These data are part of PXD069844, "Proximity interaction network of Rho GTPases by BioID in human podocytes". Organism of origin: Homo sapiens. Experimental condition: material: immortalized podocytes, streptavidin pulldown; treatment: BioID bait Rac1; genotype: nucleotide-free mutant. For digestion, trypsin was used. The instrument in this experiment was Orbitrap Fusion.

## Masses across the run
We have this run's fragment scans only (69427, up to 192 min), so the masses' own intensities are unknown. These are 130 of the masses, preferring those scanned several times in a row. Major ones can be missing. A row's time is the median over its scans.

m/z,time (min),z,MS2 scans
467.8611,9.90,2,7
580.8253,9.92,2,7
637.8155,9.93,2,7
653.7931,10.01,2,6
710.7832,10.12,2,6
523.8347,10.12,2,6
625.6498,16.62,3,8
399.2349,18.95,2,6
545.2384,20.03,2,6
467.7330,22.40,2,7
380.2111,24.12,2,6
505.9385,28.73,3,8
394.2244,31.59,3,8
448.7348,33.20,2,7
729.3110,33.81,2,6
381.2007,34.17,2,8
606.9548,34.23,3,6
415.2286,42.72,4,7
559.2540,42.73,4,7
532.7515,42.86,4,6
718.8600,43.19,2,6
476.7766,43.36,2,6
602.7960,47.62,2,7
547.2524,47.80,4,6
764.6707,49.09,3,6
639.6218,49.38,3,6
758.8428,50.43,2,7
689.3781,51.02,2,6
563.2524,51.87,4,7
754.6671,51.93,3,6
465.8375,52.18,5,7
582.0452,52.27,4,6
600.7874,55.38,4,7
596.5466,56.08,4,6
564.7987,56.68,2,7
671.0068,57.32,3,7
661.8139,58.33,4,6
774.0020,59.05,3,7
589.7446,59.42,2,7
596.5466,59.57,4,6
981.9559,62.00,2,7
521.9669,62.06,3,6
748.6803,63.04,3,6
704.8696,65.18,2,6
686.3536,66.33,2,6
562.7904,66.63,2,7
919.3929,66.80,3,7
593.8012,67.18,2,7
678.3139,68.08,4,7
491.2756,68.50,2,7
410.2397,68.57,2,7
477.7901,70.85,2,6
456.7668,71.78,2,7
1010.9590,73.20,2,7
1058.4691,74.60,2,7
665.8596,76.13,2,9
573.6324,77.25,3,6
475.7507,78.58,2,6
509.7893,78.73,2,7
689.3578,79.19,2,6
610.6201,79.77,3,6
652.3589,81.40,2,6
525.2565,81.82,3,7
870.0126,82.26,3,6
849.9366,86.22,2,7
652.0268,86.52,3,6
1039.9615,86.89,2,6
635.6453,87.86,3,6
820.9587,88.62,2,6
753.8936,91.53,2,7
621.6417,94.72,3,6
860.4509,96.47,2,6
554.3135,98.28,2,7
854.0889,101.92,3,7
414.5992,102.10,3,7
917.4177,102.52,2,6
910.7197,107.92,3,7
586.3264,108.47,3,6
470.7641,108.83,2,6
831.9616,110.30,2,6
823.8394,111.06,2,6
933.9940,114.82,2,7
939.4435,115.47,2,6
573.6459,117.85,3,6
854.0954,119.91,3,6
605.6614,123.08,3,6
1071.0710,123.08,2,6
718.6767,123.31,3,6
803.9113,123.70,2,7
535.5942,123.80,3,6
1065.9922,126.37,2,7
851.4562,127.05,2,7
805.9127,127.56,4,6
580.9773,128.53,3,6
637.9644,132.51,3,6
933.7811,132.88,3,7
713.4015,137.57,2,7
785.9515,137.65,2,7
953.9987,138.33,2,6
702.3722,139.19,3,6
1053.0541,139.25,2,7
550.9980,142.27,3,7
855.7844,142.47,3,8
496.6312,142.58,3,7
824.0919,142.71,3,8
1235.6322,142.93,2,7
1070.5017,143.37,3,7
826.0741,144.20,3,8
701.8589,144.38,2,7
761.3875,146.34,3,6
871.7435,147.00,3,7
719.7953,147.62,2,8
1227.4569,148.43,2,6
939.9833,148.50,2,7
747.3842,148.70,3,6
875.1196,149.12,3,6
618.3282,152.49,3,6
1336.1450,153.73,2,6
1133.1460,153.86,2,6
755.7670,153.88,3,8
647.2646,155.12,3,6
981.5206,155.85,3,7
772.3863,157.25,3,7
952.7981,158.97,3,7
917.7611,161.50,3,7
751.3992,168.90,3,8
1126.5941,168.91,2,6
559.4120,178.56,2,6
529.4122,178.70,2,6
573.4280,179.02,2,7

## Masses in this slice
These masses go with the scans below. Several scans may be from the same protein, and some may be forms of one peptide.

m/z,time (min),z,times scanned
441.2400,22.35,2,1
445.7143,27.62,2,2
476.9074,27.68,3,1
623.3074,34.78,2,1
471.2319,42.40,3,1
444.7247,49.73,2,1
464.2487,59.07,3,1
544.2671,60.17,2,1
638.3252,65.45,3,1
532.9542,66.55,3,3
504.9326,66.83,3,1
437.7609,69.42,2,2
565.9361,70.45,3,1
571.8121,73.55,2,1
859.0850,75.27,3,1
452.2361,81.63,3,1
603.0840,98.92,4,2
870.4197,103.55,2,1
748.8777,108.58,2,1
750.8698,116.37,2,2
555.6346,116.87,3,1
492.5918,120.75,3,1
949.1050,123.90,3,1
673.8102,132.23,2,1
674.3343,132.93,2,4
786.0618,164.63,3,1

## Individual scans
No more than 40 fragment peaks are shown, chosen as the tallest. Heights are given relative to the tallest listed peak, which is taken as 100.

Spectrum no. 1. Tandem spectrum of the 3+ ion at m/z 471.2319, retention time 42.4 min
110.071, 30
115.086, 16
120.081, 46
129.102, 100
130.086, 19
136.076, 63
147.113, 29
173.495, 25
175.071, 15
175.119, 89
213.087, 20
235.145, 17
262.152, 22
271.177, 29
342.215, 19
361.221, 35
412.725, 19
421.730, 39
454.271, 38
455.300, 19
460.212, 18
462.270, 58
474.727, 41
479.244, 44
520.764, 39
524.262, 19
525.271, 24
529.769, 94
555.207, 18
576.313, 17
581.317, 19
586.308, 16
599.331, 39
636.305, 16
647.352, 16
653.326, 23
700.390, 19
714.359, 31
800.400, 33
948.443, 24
Annotation: y1 (175.119), y2 (262.152), y3 (361.221), y4 (462.270), y5 (599.331), y6 (714.359), y7++ (421.730), y8++ (479.244), y9++ (529.769), y10++ (586.308), y5-H2O (581.317), y7-H2O++ (412.725), y9-H2O++ (520.764), a2 (213.087), H immonium (110.071)
Peptide: (pyro)-QEITDKDHTVSR (high)
Source protein: Rho-associated protein kinase 1 (ROCK1, Q13464)

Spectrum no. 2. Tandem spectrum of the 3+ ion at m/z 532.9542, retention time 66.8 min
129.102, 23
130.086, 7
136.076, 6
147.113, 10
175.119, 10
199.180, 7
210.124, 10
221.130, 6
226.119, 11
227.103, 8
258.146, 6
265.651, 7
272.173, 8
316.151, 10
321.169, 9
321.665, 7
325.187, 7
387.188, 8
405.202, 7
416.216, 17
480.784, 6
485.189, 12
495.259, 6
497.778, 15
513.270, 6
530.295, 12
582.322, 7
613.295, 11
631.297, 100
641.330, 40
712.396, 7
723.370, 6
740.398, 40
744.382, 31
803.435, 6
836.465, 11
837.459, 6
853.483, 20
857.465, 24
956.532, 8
Annotation: y1 (147.113), y3 (405.202), y5 (631.297), y5++ (316.151), y6 (744.382), y7 (857.465), y8 (956.532), b2 (258.146), b4 (416.216), b5 (513.270), b6 (641.330), b6++ (321.169), b7 (740.398), b8 (853.483), y1-H2O (129.102), y1-NH3 (130.086), y3-H2O (387.188), y10-H2O++ (582.322), b5-H2O (495.259), b7-NH3 (723.370), internal-PQ (226.119), internal-PE (227.103), internal-PQV (325.187), internal-PEEE (485.189)
Peptide: KESAPQVLLPEEEK (high)
Source protein: Isoform 1 of Rho guanine nucleotide exchange factor 7 (ARHGEF7, Q14155-1) (or a close relative)

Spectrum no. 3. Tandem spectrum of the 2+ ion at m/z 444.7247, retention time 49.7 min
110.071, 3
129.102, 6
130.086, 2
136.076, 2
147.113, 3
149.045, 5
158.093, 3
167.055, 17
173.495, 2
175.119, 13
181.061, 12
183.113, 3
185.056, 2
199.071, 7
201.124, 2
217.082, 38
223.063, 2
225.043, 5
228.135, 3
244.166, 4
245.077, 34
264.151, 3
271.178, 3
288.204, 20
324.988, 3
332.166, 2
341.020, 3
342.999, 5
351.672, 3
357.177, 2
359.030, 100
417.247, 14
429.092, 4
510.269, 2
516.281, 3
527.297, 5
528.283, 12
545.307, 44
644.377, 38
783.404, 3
Annotation: y1 (175.119), y2 (288.204), y3 (417.247), y4 (545.307), y5 (644.377), b2 (245.077), y1-NH3 (158.093), y2-NH3 (271.178), y4-H2O (527.297), y4-NH3 (528.283), y4-H2O++ (264.151), a2 (217.082), internal-VQ (228.135), internal-EVQ (357.177)
Peptide: DEVQELR (high)
Source protein: Isoform 1 of Rho guanine nucleotide exchange factor 7 (ARHGEF7, Q14155-1) (or a close relative)

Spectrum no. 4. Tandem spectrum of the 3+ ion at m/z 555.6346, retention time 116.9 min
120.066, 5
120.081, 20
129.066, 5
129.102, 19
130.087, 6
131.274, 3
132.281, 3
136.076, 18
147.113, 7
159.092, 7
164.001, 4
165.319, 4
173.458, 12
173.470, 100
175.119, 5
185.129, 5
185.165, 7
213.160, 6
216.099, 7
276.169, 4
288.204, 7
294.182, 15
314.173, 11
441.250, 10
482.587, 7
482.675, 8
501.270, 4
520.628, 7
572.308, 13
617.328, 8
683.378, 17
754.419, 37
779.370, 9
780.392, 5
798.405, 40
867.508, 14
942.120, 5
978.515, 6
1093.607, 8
Annotation: y1 (147.113), y2 (294.182), y3 (441.250), y5 (683.378), y6 (754.419), y7 (867.508), y9 (1093.607), b2 (129.066), b3 (216.099), b6 (572.308), b8 (798.405), y1-H2O (129.102), y1-NH3 (130.087), y2-H2O (276.169), b8-H2O (780.392), internal-IA (185.129), internal-EIA (314.173), F immonium (120.081)
Peptide: AGSLKDPEIAELFFK (high)
Source protein: Serine/threonine-protein kinase TAO1 (TAOK1, Q7L7X3)

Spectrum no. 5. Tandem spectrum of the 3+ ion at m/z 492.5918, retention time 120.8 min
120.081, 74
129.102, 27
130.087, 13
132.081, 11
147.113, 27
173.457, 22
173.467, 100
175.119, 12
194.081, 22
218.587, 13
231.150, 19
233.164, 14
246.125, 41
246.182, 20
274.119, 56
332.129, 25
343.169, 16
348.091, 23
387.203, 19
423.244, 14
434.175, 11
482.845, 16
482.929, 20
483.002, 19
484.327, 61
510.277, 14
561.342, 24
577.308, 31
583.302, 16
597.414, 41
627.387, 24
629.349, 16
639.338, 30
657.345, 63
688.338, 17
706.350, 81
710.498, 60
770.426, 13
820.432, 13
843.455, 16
Annotation: y1 (147.113), y2 (246.182), y5 (577.308), y6 (706.350), b3 (423.244), b4 (510.277), b5 (657.345), b6 (770.426), y1-H2O (129.102), y1-NH3 (130.087), y6-H2O (688.338), b5-H2O (639.338), a5 (629.349), internal-GC(cm)L (332.129), internal-EGC(cm) (348.091), F immonium (120.081)
Peptide: KFFSFIEGC(cm)LVK (high)
Source protein: Mitogen-activated protein kinase kinase kinase kinase 4 (MAP4K4, O95819)
Probable co-eluting peptide: SWLLPVIR/2 at m/z 492.31, with y1 (175.119), b2 (274.119), b3 (387.203), y4 (484.327), y5 (597.414), y6 (710.498)

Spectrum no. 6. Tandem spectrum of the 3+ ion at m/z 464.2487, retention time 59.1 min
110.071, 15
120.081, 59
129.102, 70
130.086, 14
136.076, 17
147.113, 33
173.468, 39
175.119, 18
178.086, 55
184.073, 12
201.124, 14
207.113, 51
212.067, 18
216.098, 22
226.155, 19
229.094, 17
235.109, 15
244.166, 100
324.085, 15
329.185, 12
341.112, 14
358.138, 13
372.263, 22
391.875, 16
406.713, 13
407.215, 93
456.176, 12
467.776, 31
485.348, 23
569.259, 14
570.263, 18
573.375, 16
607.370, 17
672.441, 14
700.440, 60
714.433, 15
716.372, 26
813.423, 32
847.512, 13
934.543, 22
Annotation: y1 (147.113), y2 (244.166), y3 (372.263), y4 (485.348), y6 (700.440), y7 (847.512), y8 (934.543), y8++ (467.776), b2 (229.094), b3 (358.138), y1-H2O (129.102), y1-NH3 (130.086), y2-H2O (226.155), b2-NH3 (212.067), b3-NH3 (341.112), internal-SF-CO (207.113), internal-SQ (216.098), internal-SF (235.109), internal-SQI (329.185), F immonium (120.081)
Peptide: NNEVSFSQIKPK (high)
Source protein: Receptor-type tyrosine-protein phosphatase eta (PTPRJ, Q12913)

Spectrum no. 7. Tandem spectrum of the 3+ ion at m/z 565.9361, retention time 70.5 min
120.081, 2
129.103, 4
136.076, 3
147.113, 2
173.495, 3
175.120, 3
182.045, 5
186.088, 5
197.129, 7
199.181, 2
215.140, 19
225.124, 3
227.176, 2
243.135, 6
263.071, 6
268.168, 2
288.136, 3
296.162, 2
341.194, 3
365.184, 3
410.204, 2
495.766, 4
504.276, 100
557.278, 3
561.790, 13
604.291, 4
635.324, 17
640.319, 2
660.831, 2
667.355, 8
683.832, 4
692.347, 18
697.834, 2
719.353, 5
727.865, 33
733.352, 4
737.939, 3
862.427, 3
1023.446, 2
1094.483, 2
Annotation: y1 (147.113), y7 (862.427), y8 (1023.446), y9 (1094.483), y10++ (604.291), y11++ (660.831), b2 (263.071), y1-H2O (129.103)
Peptide: DM(ox)LLLAC(cm)SQDEQKK (fairly high)
Source protein: Rho-associated protein kinase 1 (ROCK1, Q13464)

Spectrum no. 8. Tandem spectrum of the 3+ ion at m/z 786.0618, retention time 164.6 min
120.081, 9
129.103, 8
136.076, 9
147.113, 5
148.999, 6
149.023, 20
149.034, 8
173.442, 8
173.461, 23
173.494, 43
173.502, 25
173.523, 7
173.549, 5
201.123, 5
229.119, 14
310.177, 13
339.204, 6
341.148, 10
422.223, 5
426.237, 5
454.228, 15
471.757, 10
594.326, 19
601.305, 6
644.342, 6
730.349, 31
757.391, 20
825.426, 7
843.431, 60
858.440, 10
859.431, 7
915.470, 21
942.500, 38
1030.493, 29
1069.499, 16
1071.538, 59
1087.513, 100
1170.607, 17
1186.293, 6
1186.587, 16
Annotation: y1 (147.113), y2 (310.177), y5 (594.326), y6 (757.391), y7 (858.440), y8 (915.470), y9 (1030.493), y10 (1087.513), y11 (1186.587), b4 (341.148), b5 (454.228), b6 (601.305), b7 (730.349), b8 (843.431), b9 (942.500), b10 (1071.538), b11 (1170.607), y1-H2O (129.103), y10-H2O (1069.499), b8-H2O (825.426), a5 (426.237), internal-VE-CO (201.123), internal-VE (229.119), internal-PAGI (339.204), F immonium (120.081), Y immonium (136.076)
Peptide: DPAGIFELVEVVGN(deam)GTYGQVYK (high)
Source protein: Mitogen-activated protein kinase kinase kinase kinase 4 (MAP4K4, O95819) (or a close relative)

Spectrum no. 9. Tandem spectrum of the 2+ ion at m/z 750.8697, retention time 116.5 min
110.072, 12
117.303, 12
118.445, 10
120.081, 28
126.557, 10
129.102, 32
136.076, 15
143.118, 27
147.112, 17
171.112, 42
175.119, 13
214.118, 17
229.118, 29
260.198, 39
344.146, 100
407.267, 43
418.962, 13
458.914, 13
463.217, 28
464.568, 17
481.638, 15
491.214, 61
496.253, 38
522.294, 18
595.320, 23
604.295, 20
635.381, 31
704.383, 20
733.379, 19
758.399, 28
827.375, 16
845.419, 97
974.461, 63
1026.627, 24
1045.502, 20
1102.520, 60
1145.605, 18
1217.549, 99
Annotation: y1 (175.119), y4 (496.253), y5 (595.320), y7 (845.419), y8 (974.461), y9 (1045.502), y10 (1102.520), y11 (1217.549), b2 (171.112), a2 (143.118), internal-ID (229.118), F immonium (120.081), Y immonium (136.076)
Peptide: GLIDGAESYVSFSR (high)
Source protein: Receptor-type tyrosine-protein phosphatase eta (PTPRJ, Q12913)

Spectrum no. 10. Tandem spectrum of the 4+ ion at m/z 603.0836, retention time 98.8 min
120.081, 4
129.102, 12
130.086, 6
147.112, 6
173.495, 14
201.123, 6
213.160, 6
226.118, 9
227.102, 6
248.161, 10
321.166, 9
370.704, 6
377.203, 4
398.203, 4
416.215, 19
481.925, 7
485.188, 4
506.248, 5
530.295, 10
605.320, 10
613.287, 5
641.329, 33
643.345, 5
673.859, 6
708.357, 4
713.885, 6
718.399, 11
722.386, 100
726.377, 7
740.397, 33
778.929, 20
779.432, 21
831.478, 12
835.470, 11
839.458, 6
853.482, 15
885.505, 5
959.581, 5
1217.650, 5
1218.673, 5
Relative to scan 2, the neutral mass is about 812.46 Da heavier. Recurring here: scan 2's b4, b6, b6++, b7, b8 and y1. Shifted by that mass, divided by the ion's charge: scan 2's y5++ to 722.386 (y12++ here).
Annotation: y1 (147.112), y2 (248.161), y3 (377.203), y4 (506.248), y5 (605.320), y6 (718.399), y7 (831.478), y8 (959.581), y11++ (673.859), y12++ (722.386), y12+++ (481.925), y13++ (778.929), y14++ (835.470), b4 (416.215), b6 (641.329), b6++ (321.166), b7 (740.397), b7++ (370.704), b8 (853.482), y1-H2O (129.102), y1-NH3 (130.086), b4-H2O (398.203), internal-VL (213.160), internal-PQ (226.118), internal-PE (227.102), internal-PEEE (485.188), internal-PEEEK (613.287), y13++ 13C (779.432)
Peptide: KESAPQVLLPEEEKIIVEETK (high)
Source protein: Isoform 1 of Rho guanine nucleotide exchange factor 7 (ARHGEF7, Q14155-1) (or a close relative)

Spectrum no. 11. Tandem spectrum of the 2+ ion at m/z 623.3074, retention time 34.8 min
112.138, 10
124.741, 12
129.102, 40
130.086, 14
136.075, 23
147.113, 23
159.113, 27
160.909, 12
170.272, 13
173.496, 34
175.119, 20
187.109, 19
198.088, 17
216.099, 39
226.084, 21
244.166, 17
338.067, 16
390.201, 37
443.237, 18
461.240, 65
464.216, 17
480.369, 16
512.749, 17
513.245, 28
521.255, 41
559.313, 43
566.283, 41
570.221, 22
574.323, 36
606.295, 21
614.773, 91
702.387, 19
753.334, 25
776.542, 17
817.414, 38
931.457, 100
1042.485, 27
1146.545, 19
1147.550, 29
Annotation: y1 (147.113), y3 (390.201), y4 (461.240), y5 (574.323), y6 (702.387), y7 (817.414), y8 (931.457), y10 (1146.545), b2 (187.109), y1-H2O (129.102), y1-NH3 (130.086), y9-NH3 (1042.485), y9-H2O++ (521.255), a2 (159.113), internal-SQ-H2O (198.088), internal-SQ (216.099)
Peptide: VSQNS(fo)QLANEK (fairly high)
Source protein: Rho-associated protein kinase 1 (ROCK1, Q13464)

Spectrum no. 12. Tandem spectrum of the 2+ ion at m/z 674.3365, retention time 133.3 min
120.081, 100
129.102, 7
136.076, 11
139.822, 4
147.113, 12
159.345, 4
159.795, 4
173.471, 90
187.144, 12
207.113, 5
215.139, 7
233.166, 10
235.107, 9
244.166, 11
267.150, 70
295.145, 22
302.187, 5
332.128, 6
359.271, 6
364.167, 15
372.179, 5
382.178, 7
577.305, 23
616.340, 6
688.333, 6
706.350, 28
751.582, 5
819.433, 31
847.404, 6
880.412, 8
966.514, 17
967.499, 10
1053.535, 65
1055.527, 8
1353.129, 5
Compared with scan 5, this peptide measures about 128.10 Da lighter. Recurring here: that scan's y1, y5 and y6. Moved by the same mass: scan 5's b3 to 295.145 (b2 here), b4 to 382.178 (b3 here).
Annotation: y1 (147.113), y3 (359.271), y5 (577.305), y6 (706.350), y7 (819.433), y8 (966.514), y9 (1053.535), b2 (295.145), b3 (382.178), y1-H2O (129.102), y6-H2O (688.333), b3-H2O (364.167), a2 (267.150), internal-FS-CO (207.113), internal-FS (235.107), internal-GC(cm)L (332.128), F immonium (120.081)
Peptide: FFSFIEGC(cm)LVK (high)
Source protein: Mitogen-activated protein kinase kinase kinase kinase 4 (MAP4K4, O95819)

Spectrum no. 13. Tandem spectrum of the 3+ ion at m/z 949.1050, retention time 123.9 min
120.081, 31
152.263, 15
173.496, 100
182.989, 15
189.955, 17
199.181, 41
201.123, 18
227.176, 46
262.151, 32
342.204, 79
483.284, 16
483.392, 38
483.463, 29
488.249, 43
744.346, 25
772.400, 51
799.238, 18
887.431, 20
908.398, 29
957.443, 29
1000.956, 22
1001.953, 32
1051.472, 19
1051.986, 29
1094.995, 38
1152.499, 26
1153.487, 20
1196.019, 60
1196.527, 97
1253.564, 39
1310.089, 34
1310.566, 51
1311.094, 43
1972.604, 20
Annotation: y2 (262.151), y4 (488.249), y7 (772.400), y8 (887.431), y18++ (957.443), y19++ (1000.956), y20++ (1051.472), y21++ (1094.995), y22++ (1152.499), y23++ (1196.019), y25++ (1310.089), b2 (227.176), b3 (342.204), a2 (199.181), internal-LS (201.123), F immonium (120.081), y23++ 13C (1196.527)
Peptide: LLDLSDSTSVASFPSADETDGNLPESR and a sodium ion in place of a proton (+21.982 Da), position not fixed by the fragments (low)
Source protein: Rho-associated protein kinase 1 (ROCK1, Q13464), if the peptide is right

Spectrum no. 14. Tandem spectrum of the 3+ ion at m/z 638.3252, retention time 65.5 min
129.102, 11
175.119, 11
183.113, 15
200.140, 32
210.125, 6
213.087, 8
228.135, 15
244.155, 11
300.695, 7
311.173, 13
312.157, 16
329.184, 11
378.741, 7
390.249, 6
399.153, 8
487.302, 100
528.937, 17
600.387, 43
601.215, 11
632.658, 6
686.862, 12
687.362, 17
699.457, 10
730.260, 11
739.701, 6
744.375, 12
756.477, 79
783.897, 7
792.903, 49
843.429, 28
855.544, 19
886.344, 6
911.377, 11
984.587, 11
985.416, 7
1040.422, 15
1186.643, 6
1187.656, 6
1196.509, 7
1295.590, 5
Annotation: y1 (175.119), y3 (390.249), y4 (487.302), y4++ (244.155), y5 (600.387), y5++ (300.695), y6 (699.457), y7 (756.477), y7++ (378.741), y8 (855.544), y9 (984.587), y11 (1186.643), y13++ (686.862), y14++ (744.375), y15++ (792.903), y15+++ (528.937), y16++ (843.429), b2 (228.135), b3 (329.184), y15-H2O++ (783.897), b2-H2O (210.125), b3-H2O (311.173), b3-NH3 (312.157), b9-H2O (911.377), b10-H2O (1040.422), b12-H2O (1196.509), b13-H2O (1295.590), a2 (200.140), precursor-NH3+++ (632.658), internal-PD (213.087), internal-PDGE (399.153), internal-PDGESD (601.215), y13++ 13C (687.362), y11 13C (1187.656)
Peptide: QVTPDGESDEVGVIPSKR (high)
Source protein: Disks large homolog 1 (DLG1, Q12959)

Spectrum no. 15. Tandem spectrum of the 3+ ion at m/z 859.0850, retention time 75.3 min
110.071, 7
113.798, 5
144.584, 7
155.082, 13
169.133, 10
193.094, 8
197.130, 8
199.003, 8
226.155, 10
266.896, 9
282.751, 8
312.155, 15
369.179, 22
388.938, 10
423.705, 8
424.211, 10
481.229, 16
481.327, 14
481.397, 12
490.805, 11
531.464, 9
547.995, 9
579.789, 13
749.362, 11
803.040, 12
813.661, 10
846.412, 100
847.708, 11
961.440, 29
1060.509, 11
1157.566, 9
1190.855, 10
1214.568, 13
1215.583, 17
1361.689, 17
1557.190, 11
Annotation: y7 (749.362), y8 (846.412), y8++ (423.705), y9 (961.440), y9++ (481.229), y10 (1060.509), y11 (1157.566), y12 (1214.568), b14 (1361.689), y24-NH3++ (1215.583), internal-GP (155.082), internal-PV-CO (169.133), internal-PV (197.130), internal-PVD (312.155), internal-GPVD (369.179), H immonium (110.071)
Peptide: AGSPTAPVHDESLVGPVDPSSGQQSR (low)
Source protein: Receptor-type tyrosine-protein phosphatase eta (PTPRJ, Q12913), if the peptide is right

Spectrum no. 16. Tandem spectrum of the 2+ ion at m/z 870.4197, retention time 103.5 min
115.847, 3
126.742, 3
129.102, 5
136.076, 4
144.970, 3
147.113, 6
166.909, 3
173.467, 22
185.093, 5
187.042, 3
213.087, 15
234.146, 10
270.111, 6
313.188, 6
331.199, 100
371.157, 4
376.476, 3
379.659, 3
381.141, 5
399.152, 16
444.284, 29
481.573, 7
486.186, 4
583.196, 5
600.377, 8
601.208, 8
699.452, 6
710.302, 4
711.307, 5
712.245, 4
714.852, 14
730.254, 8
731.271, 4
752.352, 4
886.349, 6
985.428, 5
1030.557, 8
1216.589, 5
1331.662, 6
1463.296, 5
Annotation: y1 (147.113), y2 (234.146), y3 (331.199), y4 (444.284), y6 (600.377), y7 (699.452), y10 (1030.557), y14++ (714.852), b7 (710.302), y1-H2O (129.102), y3-H2O (313.188), internal-PS (185.093), internal-PD (213.087), internal-PDG (270.111), internal-TPDG (371.157), internal-PDGE (399.152), internal-PDGES (486.186)
Peptide: (pyro)-QVTPDGESDEVGVIPSK (high)
Source protein: Disks large homolog 1 (DLG1, Q12959)

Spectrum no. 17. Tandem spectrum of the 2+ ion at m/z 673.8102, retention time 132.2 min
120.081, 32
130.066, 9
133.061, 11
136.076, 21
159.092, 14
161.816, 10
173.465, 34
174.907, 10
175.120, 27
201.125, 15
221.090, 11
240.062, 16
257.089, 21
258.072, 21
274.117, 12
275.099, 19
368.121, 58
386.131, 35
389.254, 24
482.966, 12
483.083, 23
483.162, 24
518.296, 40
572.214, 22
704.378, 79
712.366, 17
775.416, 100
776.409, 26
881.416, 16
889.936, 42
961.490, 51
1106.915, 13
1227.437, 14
Annotation: y1 (175.120), y3 (389.254), y4 (518.296), y5 (704.378), y6 (775.416), y7 (961.490), b2 (258.072), b3 (386.131), b4 (572.214), b2-H2O (240.062), b3-H2O (368.121), W immonium (159.092)
Peptide: (fo)-NDQWAWETLR (fairly high)
Source protein: Rho-associated protein kinase 1 (ROCK1, Q13464)

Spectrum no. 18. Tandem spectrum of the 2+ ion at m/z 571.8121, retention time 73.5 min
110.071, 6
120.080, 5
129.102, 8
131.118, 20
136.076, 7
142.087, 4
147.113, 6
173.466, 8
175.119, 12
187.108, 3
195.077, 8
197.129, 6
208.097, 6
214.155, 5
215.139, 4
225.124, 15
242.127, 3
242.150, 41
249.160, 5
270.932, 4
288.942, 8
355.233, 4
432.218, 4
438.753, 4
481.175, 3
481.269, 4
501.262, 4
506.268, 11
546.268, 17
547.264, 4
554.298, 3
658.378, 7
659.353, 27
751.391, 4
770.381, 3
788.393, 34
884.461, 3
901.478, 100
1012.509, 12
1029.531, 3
Annotation: y1 (175.119), y3 (432.218), y4 (546.268), y5 (659.353), y6 (788.393), y7 (901.478), y8 (1029.531), b2 (242.150), b3 (355.233), y6-H2O (770.381), y7-NH3 (884.461), y8-NH3 (1012.509), y8-H2O++ (506.268), b2-NH3 (225.124), a2 (214.155)
Peptide: LQLELNQER (high)
Source protein: Rho-associated protein kinase 1 (ROCK1, Q13464)

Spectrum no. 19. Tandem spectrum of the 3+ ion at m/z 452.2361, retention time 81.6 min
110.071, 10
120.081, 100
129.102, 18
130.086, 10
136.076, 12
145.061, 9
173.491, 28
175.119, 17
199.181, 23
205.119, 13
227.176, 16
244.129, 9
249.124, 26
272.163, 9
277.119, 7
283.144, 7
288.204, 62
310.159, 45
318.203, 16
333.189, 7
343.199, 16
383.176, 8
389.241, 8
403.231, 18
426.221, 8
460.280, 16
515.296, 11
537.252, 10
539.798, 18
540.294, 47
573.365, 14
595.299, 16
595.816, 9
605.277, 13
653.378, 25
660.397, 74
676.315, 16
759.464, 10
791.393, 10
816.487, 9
Annotation: y1 (175.119), y2 (288.204), y3 (403.231), y4 (540.294), y5 (653.378), y7++ (539.798), b2 (277.119), a2 (249.124), internal-AK(bio) (426.221), H immonium (110.071), F immonium (120.081)
Peptide: FEAK(bio)IHDLR (fairly high)
Source protein: Disks large homolog 1 (DLG1, Q12959) (or a close relative)

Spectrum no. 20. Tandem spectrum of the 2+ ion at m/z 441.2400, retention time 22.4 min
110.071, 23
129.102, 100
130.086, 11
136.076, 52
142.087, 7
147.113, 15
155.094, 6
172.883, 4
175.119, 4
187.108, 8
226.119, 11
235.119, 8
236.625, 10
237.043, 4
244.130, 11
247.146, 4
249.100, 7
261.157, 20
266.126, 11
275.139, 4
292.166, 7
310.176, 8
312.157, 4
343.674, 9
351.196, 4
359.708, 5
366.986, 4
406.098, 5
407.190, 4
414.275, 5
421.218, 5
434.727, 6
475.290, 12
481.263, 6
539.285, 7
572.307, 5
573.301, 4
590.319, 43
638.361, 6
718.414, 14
Annotation: y1 (147.113), y2 (261.157), y4 (475.290), y5 (590.319), y6 (718.414), y6++ (359.708), b2 (292.166), b3 (407.190), y1-H2O (129.102), y1-NH3 (130.086), y2-NH3 (244.130), y5-H2O (572.307), y6-NH3++ (351.196), b2-NH3 (275.139), Y immonium (136.076)
Peptide: YKDTINK (high)
Source protein: Rho-associated protein kinase 1 (ROCK1, Q13464)

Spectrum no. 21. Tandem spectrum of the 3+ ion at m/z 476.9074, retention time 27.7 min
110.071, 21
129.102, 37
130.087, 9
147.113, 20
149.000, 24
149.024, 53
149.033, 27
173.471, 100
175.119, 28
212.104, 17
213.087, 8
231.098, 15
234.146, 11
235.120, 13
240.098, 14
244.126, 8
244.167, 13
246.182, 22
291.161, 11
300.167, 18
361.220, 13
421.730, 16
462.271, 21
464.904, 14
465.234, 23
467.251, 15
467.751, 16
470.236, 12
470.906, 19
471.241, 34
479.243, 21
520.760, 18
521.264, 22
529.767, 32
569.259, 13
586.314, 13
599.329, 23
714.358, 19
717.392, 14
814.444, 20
Relative to scan 1, the neutral mass is about 17.03 Da heavier. Recurring here: scan 1's y3, y4, y5, y6, y7++, y8++, y9++ and y10++.
Annotation: y1 (175.119), y3 (361.220), y4 (462.271), y5 (599.329), y5++ (300.167), y6 (714.358), y7++ (421.730), y8++ (479.243), y9++ (529.767), y10++ (586.314), y5-H2O++ (291.161), y8-H2O++ (470.236), y9-H2O++ (520.760), b2-H2O (240.098), b5-H2O (569.259), precursor-H2O+++ (470.906), precursor-NH3+++ (471.241), H immonium (110.071), y9-H2O++ 13C (521.264)
Peptide: QEITDKDHTVSR (high)
Source protein: Rho-associated protein kinase 1 (ROCK1, Q13464)

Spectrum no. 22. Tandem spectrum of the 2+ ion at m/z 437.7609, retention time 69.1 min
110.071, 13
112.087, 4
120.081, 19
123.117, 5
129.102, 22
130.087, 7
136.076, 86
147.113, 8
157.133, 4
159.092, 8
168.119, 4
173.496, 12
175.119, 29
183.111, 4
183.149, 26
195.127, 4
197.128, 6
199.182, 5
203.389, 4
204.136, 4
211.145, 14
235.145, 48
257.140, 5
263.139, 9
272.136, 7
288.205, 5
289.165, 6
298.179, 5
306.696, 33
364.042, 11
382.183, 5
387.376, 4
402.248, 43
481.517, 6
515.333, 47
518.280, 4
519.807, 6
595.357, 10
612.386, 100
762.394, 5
Annotation: y1 (175.119), y2 (289.165), y3 (402.248), y4 (515.333), y5 (612.386), y5++ (306.696), b2 (263.139), y2-NH3 (272.136), y5-NH3 (595.357), y5-NH3++ (298.179), a2 (235.145), internal-PL-CO (183.149), internal-PL (211.145), R-NH3 immonium (112.087), Y immonium (136.076)
Peptide: VYPLINR (high)
Source protein: Mitogen-activated protein kinase kinase kinase kinase 4 (MAP4K4, O95819)

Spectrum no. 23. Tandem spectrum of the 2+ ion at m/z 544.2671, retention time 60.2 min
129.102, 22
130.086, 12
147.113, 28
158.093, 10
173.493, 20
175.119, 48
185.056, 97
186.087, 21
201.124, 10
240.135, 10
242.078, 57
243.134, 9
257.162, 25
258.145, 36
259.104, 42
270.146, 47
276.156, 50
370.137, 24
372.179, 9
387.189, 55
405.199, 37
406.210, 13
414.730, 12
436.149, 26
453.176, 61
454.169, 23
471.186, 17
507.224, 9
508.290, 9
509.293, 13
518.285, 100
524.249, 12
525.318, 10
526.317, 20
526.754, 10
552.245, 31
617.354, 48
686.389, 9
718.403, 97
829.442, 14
Annotation: y1 (147.113), y2 (276.156), y3 (405.199), y4 (518.285), y5 (617.354), y6 (718.403), b2 (185.056), b3 (242.078), b4 (370.137), b5 (471.186), y1-H2O (129.102), y1-NH3 (130.086), y2-H2O (258.145), y3-H2O (387.189), y7-NH3 (829.442), y7-H2O++ (414.730), b5-H2O (453.176), b6-H2O (552.245), internal-GQ-CO (158.093), internal-GQ (186.087), internal-TV (201.124), internal-IE (243.134), internal-IEE (372.179)
Peptide: SN(-nh3)GQTVIEEK (medium)
Source protein: Isoform 1 of Rho guanine nucleotide exchange factor 7 (ARHGEF7, Q14155-1) (or a close relative), if the peptide is right

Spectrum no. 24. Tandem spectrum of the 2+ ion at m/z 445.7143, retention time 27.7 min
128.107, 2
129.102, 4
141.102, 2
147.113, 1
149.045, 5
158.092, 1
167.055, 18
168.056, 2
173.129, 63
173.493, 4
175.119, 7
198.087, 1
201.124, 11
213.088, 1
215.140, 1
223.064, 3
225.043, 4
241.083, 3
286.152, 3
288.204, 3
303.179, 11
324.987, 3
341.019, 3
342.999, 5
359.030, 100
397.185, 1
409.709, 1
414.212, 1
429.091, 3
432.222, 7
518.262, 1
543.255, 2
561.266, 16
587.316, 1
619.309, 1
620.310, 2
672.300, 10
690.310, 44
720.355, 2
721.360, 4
Annotation: y1 (175.119), y2 (303.179), y3 (432.222), y4 (561.266), y5 (690.310), b2 (201.124), y1-NH3 (158.092), y2-NH3 (286.152), y3-H2O (414.212), y4-H2O (543.255), y5-H2O (672.300), a2 (173.129)
Peptide: SLEEEQR (high)
Source protein: Isoform 1 of Rho guanine nucleotide exchange factor 7 (ARHGEF7, Q14155-1) (or a close relative)

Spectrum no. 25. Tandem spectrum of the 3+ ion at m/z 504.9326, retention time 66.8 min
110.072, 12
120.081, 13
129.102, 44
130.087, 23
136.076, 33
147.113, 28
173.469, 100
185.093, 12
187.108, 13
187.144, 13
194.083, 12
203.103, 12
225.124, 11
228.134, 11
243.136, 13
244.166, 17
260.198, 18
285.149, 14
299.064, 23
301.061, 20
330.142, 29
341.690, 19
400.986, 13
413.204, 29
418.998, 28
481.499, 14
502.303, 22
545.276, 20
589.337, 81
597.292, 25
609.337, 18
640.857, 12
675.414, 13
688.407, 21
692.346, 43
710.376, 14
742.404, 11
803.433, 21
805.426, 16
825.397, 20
Annotation: y1 (147.113), y2 (260.198), y5 (502.303), y6 (589.337), y7 (688.407), y8 (803.433), b5 (597.292), b6 (710.376), b7 (825.397), b7++ (413.204), y1-H2O (129.102), y1-NH3 (130.087), internal-VS (187.108), internal-SGNA (330.142), H immonium (110.072)
Peptide: GKHC(cm)ILDVSGNAIK (high)
Source protein: Disks large homolog 1 (DLG1, Q12959) (or a close relative)

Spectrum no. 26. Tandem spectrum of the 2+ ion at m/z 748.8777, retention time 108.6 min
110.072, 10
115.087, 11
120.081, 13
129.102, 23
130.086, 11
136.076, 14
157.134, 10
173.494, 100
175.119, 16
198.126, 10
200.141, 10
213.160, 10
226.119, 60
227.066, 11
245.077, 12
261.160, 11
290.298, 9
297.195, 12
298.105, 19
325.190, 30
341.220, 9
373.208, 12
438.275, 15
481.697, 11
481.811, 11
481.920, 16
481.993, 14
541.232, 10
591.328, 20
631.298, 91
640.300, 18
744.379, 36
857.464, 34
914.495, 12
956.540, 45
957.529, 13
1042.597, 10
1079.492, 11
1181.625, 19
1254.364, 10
Against scan 2, the neutral mass is about 100.10 Da lighter. The peaks in common include that scan's y5, y6, y7 and y8. Shifted by that mass: scan 2's b6 to 541.232 (b5 here), b7 to 640.300 (b6 here).
Annotation: y5 (631.298), y6 (744.379), y7 (857.464), y8 (956.540), y10 (1181.625), y10++ (591.328), b2 (245.077), b5 (541.232), b6 (640.300), y1-H2O (129.102), y1-NH3 (130.086), b2-H2O (227.066), b3-H2O (298.105), internal-PQV (325.190), internal-QVL (341.220), internal-PQVL (438.275)
Peptide: (fo)-ESAPQVLLPEEEK (low); else ES(fo)APQVLLPEEEK (very low)
The doubt is over which residue is modified.
Source protein: Isoform 1 of Rho guanine nucleotide exchange factor 7 (ARHGEF7, Q14155-1) (or a close relative)

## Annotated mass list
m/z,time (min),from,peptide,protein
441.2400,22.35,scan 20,YKDTINK,ROCK1
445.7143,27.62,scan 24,SLEEEQR,ARHGEF7 (or a close relative)
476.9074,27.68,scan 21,QEITDKDHTVSR,ROCK1
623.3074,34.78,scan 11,VSQNS(fo)QLANEK,ROCK1
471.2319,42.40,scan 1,(pyro)-QEITDKDHTVSR,ROCK1
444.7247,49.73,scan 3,DEVQELR,ARHGEF7 (or a close relative)
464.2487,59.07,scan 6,NNEVSFSQIKPK,PTPRJ
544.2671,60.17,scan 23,SN(-nh3)GQTVIEEK (uncertain),"ARHGEF7 (or a close relative), if the peptide is right"
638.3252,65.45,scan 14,QVTPDGESDEVGVIPSKR,DLG1
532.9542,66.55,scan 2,KESAPQVLLPEEEK,ARHGEF7 (or a close relative)
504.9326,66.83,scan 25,GKHC(cm)ILDVSGNAIK,DLG1 (or a close relative)
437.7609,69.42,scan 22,VYPLINR,MAP4K4
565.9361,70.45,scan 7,DM(ox)LLLAC(cm)SQDEQKK,ROCK1
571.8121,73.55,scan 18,LQLELNQER,ROCK1
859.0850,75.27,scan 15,AGSPTAPVHDESLVGPVDPSSGQQSR (uncertain),"PTPRJ, if the peptide is right"
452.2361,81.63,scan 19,FEAK(bio)IHDLR,DLG1 (or a close relative)
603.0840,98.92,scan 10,KESAPQVLLPEEEKIIVEETK,ARHGEF7 (or a close relative)
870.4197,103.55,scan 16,(pyro)-QVTPDGESDEVGVIPSK,DLG1
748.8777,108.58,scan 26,(fo)-ESAPQVLLPEEEK (site uncertain),ARHGEF7 (or a close relative)
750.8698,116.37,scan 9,GLIDGAESYVSFSR,PTPRJ
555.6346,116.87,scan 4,AGSLKDPEIAELFFK,TAOK1
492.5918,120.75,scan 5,KFFSFIEGC(cm)LVK,MAP4K4
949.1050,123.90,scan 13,"LLDLSDSTSVASFPSADETDGNLPESR plus a sodium ion in place of a proton (+21.982 Da), site not determined (only a guess)","ROCK1, if the peptide is right"
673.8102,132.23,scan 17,(fo)-NDQWAWETLR,ROCK1
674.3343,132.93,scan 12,FFSFIEGC(cm)LVK,MAP4K4
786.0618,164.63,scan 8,DPAGIFELVEVVGN(deam)GTYGQVYK,MAP4K4 (or a close relative)

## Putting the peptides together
- Scans 1, 7, 11, 17, 18, 20 and 21: 6 peptides of Rho-associated protein kinase 1 (ROCK1, Q13464). These scans cover residues 59-65, 340-349, 529-539, 929-940, 1037-1045 and 1294-1307 of its 1354 residues. Scan 13 may belong here too.
- Scans 2, 3, 10, 24 and 26: 5 peptides of Isoform 1 of Rho guanine nucleotide exchange factor 7 (ARHGEF7, Q14155-1). These scans cover residues 558-578, 599-605 and 614-620 of its 646 residues. Each could also come from a close relative. Scan 23 may belong here too.
- Scans 5, 8, 12 and 22: 4 peptides of Mitogen-activated protein kinase kinase kinase kinase 4 (MAP4K4, O95819). These scans cover residues 20-41, 261-272 and 958-964 of its 1239 residues. 1 of the peptides could also come from a close relative.
- Scans 6 and 9: 2 peptides of Receptor-type tyrosine-protein phosphatase eta (PTPRJ, Q12913). These scans cover residues 946-959 and 1005-1016 of its 1337 residues. Scan 15 may belong here too.
- Scans 14, 16, 19 and 25: 4 peptides of Disks large homolog 1 (DLG1, Q12959). These scans cover residues 553-561, 628-645 and 803-816 of its 904 residues. 2 of the peptides could also come from a close relative.